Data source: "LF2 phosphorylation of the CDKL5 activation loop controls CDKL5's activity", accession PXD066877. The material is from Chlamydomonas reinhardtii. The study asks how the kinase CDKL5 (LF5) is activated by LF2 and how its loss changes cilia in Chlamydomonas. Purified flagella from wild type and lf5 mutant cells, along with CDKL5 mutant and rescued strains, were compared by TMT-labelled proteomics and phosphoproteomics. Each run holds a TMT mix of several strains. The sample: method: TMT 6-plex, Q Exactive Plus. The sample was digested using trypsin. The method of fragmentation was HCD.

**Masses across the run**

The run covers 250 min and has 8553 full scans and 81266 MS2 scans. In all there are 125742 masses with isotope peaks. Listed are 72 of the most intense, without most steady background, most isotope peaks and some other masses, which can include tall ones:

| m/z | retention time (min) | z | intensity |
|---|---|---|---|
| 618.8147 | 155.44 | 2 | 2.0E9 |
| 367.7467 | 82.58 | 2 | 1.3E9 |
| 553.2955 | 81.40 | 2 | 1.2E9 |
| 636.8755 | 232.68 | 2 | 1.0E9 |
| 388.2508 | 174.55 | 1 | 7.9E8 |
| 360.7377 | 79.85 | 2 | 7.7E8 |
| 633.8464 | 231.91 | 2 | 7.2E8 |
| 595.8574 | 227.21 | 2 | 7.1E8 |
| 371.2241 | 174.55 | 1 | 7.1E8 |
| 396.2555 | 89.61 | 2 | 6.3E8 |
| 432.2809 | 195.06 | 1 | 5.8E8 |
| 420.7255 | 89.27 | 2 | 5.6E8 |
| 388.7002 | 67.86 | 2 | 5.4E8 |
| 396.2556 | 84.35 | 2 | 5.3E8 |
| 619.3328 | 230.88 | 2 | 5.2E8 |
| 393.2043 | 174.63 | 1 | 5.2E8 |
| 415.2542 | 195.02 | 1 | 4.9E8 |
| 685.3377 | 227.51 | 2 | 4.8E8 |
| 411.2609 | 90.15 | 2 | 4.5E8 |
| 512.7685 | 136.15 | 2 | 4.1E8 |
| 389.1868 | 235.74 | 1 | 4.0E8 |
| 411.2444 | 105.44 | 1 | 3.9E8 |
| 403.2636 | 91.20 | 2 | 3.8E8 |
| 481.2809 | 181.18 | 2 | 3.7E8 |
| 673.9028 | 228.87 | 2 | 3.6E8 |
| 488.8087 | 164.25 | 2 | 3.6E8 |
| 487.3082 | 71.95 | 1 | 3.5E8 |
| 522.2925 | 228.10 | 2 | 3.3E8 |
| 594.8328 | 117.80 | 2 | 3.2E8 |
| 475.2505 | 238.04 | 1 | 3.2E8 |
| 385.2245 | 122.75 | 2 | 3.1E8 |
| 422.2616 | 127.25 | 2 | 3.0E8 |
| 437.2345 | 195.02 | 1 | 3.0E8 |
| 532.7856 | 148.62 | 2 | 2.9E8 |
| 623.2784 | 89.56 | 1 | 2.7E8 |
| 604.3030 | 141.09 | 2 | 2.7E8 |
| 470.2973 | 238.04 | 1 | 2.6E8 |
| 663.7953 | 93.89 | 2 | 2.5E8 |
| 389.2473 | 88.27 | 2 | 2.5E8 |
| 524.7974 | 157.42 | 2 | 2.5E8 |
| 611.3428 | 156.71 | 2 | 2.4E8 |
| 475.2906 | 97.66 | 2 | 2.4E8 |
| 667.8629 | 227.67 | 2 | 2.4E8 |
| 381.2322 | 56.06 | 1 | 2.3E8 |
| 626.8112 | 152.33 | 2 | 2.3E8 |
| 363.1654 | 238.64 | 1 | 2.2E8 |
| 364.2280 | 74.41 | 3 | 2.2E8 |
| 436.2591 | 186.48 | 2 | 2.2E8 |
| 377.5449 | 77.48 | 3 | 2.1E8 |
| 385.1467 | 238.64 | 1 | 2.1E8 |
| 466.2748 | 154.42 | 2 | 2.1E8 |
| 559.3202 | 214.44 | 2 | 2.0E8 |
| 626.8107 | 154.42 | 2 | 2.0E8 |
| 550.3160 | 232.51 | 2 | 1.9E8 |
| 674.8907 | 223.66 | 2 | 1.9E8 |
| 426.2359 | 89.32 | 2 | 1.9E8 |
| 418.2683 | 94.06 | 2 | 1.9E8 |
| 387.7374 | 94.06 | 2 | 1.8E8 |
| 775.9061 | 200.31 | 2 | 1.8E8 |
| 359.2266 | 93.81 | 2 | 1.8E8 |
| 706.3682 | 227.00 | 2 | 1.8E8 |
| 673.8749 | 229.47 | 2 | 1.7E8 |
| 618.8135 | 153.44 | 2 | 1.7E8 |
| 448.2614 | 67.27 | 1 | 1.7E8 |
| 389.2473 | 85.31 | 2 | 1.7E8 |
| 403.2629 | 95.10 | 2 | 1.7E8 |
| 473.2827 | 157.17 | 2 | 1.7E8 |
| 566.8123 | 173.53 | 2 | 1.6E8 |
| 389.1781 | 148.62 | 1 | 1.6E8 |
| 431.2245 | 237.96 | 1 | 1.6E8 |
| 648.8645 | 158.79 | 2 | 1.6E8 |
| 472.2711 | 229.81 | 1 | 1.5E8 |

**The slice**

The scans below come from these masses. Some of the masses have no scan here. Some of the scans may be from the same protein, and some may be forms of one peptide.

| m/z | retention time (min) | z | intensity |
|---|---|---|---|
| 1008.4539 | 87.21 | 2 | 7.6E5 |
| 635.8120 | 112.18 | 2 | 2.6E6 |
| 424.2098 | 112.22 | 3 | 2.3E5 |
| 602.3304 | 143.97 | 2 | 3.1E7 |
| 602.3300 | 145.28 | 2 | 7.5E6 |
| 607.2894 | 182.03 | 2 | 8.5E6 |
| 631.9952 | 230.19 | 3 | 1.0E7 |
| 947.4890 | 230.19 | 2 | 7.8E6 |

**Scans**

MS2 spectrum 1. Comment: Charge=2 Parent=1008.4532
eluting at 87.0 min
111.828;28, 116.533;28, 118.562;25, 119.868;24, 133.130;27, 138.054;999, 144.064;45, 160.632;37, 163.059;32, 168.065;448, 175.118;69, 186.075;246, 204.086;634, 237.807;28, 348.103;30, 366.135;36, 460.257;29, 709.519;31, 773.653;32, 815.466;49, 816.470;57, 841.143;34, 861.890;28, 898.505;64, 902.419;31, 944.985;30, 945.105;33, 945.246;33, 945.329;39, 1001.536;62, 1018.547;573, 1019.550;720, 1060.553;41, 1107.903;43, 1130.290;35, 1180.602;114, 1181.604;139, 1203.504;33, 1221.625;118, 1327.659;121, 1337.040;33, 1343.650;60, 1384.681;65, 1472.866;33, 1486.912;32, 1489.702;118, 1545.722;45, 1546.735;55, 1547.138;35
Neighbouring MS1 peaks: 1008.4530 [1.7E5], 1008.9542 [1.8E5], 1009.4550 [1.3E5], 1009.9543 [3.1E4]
Explained peaks: nothing assigned
Interpretation: unknown

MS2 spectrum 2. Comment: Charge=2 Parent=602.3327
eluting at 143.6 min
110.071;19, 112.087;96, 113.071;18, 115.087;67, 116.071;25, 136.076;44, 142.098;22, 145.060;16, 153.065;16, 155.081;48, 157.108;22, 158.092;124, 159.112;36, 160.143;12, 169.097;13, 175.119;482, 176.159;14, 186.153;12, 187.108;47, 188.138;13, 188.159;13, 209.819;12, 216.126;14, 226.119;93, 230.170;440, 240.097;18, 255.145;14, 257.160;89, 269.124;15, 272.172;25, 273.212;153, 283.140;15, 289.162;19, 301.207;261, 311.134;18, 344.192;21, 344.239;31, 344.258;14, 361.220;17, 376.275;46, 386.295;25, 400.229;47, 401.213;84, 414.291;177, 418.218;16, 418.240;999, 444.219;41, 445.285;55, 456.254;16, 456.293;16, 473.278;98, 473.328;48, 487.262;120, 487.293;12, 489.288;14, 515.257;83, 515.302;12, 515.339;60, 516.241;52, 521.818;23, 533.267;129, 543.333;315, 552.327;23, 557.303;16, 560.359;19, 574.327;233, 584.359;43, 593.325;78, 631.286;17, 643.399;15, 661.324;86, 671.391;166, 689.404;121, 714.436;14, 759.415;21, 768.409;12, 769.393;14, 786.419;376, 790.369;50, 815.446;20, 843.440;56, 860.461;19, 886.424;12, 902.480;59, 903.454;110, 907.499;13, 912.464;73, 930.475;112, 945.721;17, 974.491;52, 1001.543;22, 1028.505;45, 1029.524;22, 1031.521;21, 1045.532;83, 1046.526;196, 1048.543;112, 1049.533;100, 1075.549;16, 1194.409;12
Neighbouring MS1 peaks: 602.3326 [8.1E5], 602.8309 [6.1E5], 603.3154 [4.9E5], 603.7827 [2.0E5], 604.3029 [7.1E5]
Explained peaks: 418.24 is y4; 175.12 is y1; 230.17 is tag ion; 786.42 is b5; 543.33 is b3; 301.21 is b1; 414.29 is b2; 671.39 is b4; 273.21 is a1; 533.27 is y5; 158.09 is y1-NH3; 930.48 is b7; 903.45 is y8; 112.09 is R-NH3 immonium; 257.16 is y2-NH3; 661.32 is y6; 401.21 is y4-NH3; 515.26 is y5-H2O; 593.33 is parent-H2O(2+); 912.46 is b7-H2O; 515.34 is a3; 902.48 is a7; 843.44 is b6; 516.24 is y5-NH3; 790.37 is y7; 400.23 is y4-H2O; 187.11 is int. SV; 159.11 is int. SV-CO; 386.30 is a2; 157.11 is y1-H2O; 344.19 is y3-NH3; 815.45 is a6; 361.22 is y3; 145.06 is int. GS; 643.40 is a4; 769.39 is b5-NH3; 169.10 is int. SV-H2O; 886.42 is y8-NH3; 768.41 is b5-H2O
Interpretation: (tmt)-ALEQN(deam)GSVR, confident
From: Dynein regulatory complex subunit 5 (DRC5, A8HMZ4)

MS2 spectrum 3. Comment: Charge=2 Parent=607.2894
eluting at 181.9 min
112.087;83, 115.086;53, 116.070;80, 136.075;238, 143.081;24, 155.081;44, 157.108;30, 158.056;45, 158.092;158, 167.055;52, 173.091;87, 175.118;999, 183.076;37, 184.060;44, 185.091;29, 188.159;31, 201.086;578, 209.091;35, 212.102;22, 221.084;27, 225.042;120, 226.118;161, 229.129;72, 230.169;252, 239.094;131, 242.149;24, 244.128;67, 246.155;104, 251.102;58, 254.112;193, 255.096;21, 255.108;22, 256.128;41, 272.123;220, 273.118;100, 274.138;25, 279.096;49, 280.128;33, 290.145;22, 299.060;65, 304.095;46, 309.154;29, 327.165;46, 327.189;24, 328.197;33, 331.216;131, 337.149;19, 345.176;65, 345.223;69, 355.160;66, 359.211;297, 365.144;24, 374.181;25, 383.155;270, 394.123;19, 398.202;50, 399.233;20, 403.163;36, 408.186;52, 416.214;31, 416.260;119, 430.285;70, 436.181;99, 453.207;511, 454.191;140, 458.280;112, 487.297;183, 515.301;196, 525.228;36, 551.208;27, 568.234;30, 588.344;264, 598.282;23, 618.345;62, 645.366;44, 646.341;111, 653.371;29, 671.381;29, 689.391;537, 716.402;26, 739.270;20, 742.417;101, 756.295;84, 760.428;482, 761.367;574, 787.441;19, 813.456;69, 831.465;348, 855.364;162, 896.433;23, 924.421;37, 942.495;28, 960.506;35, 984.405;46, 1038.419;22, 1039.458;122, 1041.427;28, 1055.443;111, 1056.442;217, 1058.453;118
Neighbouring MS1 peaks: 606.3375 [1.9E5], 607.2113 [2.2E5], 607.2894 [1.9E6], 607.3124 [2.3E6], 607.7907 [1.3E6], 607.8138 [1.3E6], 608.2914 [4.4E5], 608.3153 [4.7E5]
Explained peaks: 175.12 is y1; 761.37 is b5; 453.21 is y3; 359.21 is b1; 230.17 is tag ion; 136.08 is Y immonium; 515.30 is b3; 855.36 is y7; 158.09 is y1-NH3; 331.22 is a1; 1039.46 is b7; 458.28 is b2; 646.34 is b4; 273.12 is y2-NH3; 436.18 is y3-NH3; 756.30 is y6; 112.09 is R-NH3 immonium; 430.29 is a2; 618.35 is a4; 304.10 is int. GMD; 924.42 is b6; 403.16 is int. VGMD; 568.23 is y4; 157.11 is y1-H2O; 551.21 is y4-NH3; 896.43 is a6; 598.28 is parent-H2O(2+); 290.15 is y2; 739.27 is y6-NH3; 394.12 is int. DYD
Interpretation: (tmt)-EVGMDYDR, confident
From: Dynein regulatory complex subunit 5 (DRC5, A8HMZ4)

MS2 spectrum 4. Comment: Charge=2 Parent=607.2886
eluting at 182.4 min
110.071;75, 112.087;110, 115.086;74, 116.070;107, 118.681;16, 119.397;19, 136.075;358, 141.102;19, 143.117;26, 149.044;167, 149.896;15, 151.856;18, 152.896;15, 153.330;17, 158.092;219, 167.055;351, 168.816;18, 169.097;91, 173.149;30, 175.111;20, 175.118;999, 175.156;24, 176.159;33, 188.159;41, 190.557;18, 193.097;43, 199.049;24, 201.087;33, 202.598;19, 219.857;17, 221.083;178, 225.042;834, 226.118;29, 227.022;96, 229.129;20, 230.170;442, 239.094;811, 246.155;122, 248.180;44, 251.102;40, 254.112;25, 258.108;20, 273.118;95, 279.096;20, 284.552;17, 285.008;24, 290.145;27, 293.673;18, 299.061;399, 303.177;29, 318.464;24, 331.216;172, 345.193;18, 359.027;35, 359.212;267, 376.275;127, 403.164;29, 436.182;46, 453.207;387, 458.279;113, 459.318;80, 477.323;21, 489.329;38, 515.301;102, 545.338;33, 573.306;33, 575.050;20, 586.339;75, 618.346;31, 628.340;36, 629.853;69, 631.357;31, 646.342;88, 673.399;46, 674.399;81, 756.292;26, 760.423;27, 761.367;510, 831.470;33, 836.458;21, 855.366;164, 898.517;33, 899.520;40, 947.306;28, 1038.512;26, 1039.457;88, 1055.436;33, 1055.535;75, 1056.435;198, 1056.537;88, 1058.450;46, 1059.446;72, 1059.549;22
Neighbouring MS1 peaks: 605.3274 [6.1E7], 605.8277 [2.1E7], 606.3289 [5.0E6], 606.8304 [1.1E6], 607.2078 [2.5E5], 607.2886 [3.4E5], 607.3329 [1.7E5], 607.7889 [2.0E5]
Same precursor as scan 3. The peaks in common include scan 3's b4, b5, b7, y1, y2, y3, y6 and y7.
Explained peaks: 175.12 is y1; 761.37 is b5; 230.17 is tag ion; 453.21 is y3; 136.08 is Y immonium; 359.21 is b1; 158.09 is y1-NH3; 331.22 is a1; 855.37 is y7; 458.28 is b2; 112.09 is R-NH3 immonium; 515.30 is b3; 273.12 is y2-NH3; 1039.46 is b7; 646.34 is b4; 436.18 is y3-NH3; 618.35 is a4; 403.16 is int. VGMD; 290.15 is y2; 756.29 is y6
Interpretation: (tmt)-EVGMDYDR, confident
From: Dynein regulatory complex subunit 5 (DRC5, A8HMZ4)

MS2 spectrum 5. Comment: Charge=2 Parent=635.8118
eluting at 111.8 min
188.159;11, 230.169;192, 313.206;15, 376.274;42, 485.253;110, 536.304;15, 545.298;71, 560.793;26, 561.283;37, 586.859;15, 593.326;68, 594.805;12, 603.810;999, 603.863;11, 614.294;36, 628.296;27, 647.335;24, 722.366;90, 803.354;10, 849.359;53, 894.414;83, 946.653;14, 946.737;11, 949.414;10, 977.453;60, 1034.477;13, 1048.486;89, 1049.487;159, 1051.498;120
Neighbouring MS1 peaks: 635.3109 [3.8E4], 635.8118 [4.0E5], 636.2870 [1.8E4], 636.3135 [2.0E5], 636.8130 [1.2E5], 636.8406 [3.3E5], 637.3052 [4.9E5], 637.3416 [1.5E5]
Explained peaks: 603.81 is parent-CH4SO(2+); 230.17 is tag ion; 485.25 is b3-CH4SO; 722.37 is y4; 894.41 is y6; 593.33 is y3; 376.27 is y1; 614.29 is b4-CH4SO; 536.30 is y2
Interpretation: (tmt)-M(ox)GDEGC(cam)K(tmt), probable
From: Dynein regulatory complex subunit 5 (DRC5, A8HMZ4)

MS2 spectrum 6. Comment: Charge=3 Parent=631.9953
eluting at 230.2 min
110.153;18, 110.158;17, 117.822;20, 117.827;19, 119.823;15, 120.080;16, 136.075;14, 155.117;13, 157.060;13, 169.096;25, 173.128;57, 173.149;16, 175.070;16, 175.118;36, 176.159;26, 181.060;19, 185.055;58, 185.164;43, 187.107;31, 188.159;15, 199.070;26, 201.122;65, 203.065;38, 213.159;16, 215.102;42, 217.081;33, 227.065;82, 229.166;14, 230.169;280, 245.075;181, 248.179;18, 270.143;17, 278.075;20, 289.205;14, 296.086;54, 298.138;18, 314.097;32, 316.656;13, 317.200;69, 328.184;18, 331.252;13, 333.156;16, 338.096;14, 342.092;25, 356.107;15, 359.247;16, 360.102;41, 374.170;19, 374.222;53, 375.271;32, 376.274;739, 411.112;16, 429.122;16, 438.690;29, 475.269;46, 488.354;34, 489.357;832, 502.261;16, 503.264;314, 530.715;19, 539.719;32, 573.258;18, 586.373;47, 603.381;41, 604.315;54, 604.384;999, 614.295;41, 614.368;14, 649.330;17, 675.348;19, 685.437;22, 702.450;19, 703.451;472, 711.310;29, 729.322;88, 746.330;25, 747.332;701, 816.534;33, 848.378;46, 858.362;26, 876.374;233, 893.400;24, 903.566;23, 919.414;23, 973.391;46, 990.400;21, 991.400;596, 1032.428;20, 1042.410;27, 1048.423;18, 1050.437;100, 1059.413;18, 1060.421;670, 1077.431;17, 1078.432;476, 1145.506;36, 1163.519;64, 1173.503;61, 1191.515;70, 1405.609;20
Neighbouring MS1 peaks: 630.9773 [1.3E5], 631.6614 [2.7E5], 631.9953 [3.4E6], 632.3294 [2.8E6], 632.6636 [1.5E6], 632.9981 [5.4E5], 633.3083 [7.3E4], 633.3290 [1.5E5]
Explained peaks: 604.38 is y3; 489.36 is y2; 376.27 is y1; 747.33 is b5; 1060.42 is b8-H2O; 991.40 is b7; 1078.43 is b8; 703.45 is y4; 503.26 is b3; 230.17 is tag ion; 876.37 is b6; 245.08 is int. ED; 1050.44 is a8; 729.32 is b5-H2O; 227.07 is int. ED-H2O; 1191.52 is b9; 317.20 is b1; 201.12 is int. SL; 1163.52 is a9; 1173.50 is b9-H2O; 185.06 is int. DS-H2O; 173.13 is int. SL-CO; 374.22 is b2; 586.37 is y3-H2O; 848.38 is a6; 973.39 is b7-H2O; 475.27 is a3; 185.16 is int. LV-CO; 215.10 is int. VD; 614.30 is b4-H2O; 360.10 is int. DED; 203.07 is int. DS; 217.08 is int. ED-CO; 816.53 is y5; 187.11 is int. VD-CO; 858.36 is b6-H2O; 342.09 is int. DED-H2O; 903.57 is y6; 685.44 is y4-H2O; 1405.61 is b11; 328.18 is int. LVD; 175.07 is int. DS-CO; 359.25 is y1-NH3; 213.16 is int. LV; 289.21 is a1
Interpretation: (tmt)-SGEEDEDSLVDLK(tmt), confident
From: RanBD1 domain-containing protein (CHLRE_09g394450v5, A0A2K3DD98)

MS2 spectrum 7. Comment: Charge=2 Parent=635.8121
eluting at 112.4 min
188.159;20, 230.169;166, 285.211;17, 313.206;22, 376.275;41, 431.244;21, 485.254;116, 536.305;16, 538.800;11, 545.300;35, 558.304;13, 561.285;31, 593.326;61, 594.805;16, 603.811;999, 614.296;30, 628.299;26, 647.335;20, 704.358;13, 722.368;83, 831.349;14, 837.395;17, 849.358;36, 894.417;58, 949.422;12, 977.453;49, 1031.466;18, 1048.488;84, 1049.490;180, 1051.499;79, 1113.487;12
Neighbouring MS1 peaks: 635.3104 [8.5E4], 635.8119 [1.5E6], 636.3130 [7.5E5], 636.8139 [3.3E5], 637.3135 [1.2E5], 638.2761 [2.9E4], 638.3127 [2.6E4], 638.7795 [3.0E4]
The same precursor as scan 5. The peaks in common include that scan's y1, y2, y3, y4 and y6.
Explained peaks: 603.81 is parent-CH4SO(2+); 230.17 is tag ion; 485.25 is b3-CH4SO; 722.37 is y4; 593.33 is y3; 894.42 is y6; 376.28 is y1; 614.30 is b4-CH4SO; 837.40 is y5; 536.31 is y2; 831.35 is b6-CH4SO; 704.36 is y4-H2O
Interpretation: (tmt)-M(ox)GDEGC(cam)K(tmt), probable
From: Dynein regulatory complex subunit 5 (DRC5, A8HMZ4)

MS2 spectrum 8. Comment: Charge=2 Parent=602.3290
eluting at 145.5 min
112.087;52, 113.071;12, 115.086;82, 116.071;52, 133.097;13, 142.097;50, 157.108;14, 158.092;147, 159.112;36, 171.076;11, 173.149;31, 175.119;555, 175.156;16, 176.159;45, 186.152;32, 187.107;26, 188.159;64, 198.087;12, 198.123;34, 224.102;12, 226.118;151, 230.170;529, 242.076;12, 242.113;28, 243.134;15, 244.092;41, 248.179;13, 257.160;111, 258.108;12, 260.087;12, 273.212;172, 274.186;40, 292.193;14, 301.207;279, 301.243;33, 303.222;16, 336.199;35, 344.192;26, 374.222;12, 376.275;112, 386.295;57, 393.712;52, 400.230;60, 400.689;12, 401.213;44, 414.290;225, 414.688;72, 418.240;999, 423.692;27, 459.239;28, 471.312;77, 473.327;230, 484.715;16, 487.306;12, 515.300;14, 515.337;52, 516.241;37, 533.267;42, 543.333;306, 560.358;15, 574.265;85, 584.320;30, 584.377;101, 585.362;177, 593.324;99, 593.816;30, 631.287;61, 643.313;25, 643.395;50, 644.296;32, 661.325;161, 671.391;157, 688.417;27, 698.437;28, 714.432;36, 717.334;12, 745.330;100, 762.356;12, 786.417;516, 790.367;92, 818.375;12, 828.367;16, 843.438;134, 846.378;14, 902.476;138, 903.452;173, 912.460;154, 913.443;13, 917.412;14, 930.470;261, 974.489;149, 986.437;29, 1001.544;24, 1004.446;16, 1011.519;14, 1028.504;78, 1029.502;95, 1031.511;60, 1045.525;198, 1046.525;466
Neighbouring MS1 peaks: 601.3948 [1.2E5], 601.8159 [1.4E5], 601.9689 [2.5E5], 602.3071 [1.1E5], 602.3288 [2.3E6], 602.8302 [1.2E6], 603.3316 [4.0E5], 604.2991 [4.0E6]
Same precursor as scan 2, but 2 min later. The peaks in common include scan 2's b6, b7, y1, y4, y5, y6, y7 and y8.
Explained peaks: 418.24 is y4; 175.12 is y1; 230.17 is tag ion; 786.42 is b5; 543.33 is b3; 301.21 is b1; 930.47 is b7; 414.29 is b2; 903.45 is y8; 273.21 is a1; 661.33 is y6; 671.39 is b4; 912.46 is b7-H2O; 158.09 is y1-NH3; 902.48 is a7; 843.44 is b6; 257.16 is y2-NH3; 593.32 is parent-H2O(2+); 790.37 is y7; 400.23 is y4-H2O; 386.30 is a2; 515.34 is a3; 112.09 is R-NH3 immonium; 643.40 is a4; 401.21 is y4-NH3; 533.27 is y5; 244.09 is int. QN(deam); 274.19 is y2; 516.24 is y5-NH3; 159.11 is int. SV-CO; 644.30 is y6-NH3; 593.82 is parent-NH3(2+); 344.19 is y3-NH3; 187.11 is int. SV; 643.31 is y6-H2O; 243.13 is int. LE; 1011.52 is b8-H2O; 157.11 is y1-H2O; 913.44 is b7-NH3; 242.08 is int. N(deam)GS-H2O; 258.11 is int. EQ; 260.09 is int. N(deam)GS
Interpretation: (tmt)-ALEQN(deam)GSVR, confident
From: Dynein regulatory complex subunit 5 (DRC5, A8HMZ4)

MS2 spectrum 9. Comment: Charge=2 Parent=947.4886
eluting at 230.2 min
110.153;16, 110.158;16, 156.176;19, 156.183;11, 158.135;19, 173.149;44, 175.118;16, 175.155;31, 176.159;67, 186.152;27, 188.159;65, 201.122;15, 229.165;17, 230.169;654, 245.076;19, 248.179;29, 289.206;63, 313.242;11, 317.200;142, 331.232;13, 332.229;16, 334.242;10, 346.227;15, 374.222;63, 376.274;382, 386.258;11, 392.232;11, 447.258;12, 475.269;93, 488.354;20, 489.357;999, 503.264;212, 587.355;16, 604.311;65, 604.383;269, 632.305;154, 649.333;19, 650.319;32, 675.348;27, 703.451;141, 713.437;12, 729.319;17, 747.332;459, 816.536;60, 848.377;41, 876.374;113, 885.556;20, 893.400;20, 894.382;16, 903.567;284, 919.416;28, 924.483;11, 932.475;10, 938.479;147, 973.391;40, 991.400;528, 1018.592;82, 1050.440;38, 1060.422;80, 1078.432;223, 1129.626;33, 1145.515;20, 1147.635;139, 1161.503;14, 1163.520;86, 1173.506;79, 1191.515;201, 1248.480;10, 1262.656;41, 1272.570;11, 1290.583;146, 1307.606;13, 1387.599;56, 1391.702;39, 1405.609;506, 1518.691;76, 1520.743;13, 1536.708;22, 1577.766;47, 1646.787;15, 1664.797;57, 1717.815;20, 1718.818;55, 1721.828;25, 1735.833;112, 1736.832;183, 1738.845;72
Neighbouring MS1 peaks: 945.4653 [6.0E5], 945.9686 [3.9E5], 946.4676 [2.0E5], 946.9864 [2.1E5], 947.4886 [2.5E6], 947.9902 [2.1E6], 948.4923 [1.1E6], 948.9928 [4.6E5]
The same neutral mass as scan 6, in a different charge state and at about the same time. The peaks in common include that scan's b9, b11, y1, y2, y3, y4, y5 and y6.
Explained peaks: 489.36 is y2; 230.17 is tag ion; 991.40 is b7; 1405.61 is b11; 747.33 is b5; 376.27 is y1; 903.57 is y6; 604.38 is y3; 1078.43 is b8; 503.26 is b3; 1191.52 is b9; 632.31 is b4; 938.48 is parent-H2O(2+); 1290.58 is b10; 317.20 is b1; 703.45 is y4; 1147.64 is y8; 876.37 is b6; 475.27 is a3; 1163.52 is a9; 1018.59 is y7; 1060.42 is b8-H2O; 1173.51 is b9-H2O; 1518.69 is b12; 604.31 is a4; 289.21 is a1; 374.22 is b2; 816.54 is y5; 1387.60 is b11-H2O; 1577.77 is y12; 848.38 is a6; 1262.66 is y9; 973.39 is b7-H2O; 1391.70 is y10; 1050.44 is a8; 1129.63 is y8-H2O; 885.56 is y6-H2O; 245.08 is int. ED; 729.32 is b5-H2O; 587.36 is y3-NH3; 201.12 is int. SL; 346.23 is a2; 1520.74 is y11; 1272.57 is b10-H2O
Interpretation: (tmt)-SGEEDEDSLVDLK(tmt), confident
From: RanBD1 domain-containing protein (CHLRE_09g394450v5, A0A2K3DD98)

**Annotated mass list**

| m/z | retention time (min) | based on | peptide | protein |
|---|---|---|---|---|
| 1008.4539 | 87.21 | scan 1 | unlabelled | - |
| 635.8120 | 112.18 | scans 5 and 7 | (tmt)-M(ox)GDEGC(cam)K(tmt) | DRC5 |
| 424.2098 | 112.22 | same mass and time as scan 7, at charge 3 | (tmt)-M(ox)GDEGC(cam)K(tmt) | DRC5 |
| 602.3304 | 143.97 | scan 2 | (tmt)-ALEQN(deam)GSVR | DRC5 |
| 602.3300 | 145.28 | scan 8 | (tmt)-ALEQN(deam)GSVR | DRC5 |
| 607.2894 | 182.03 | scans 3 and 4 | (tmt)-EVGMDYDR | DRC5 |
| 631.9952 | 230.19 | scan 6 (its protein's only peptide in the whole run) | (tmt)-SGEEDEDSLVDLK(tmt) | RanBD1 domain-containing protein (A0A2K3DD98) (rests on one peptide) |
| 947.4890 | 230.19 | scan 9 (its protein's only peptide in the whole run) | (tmt)-SGEEDEDSLVDLK(tmt) | RanBD1 domain-containing protein (A0A2K3DD98) (rests on one peptide) |

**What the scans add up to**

- Scans 2, 3, 4, 5, 7 and 8: 3 peptides of Dynein regulatory complex subunit 5 (DRC5, A8HMZ4). These scans cover residues 155-162, 279-285 and 346-354 of its 390 residues.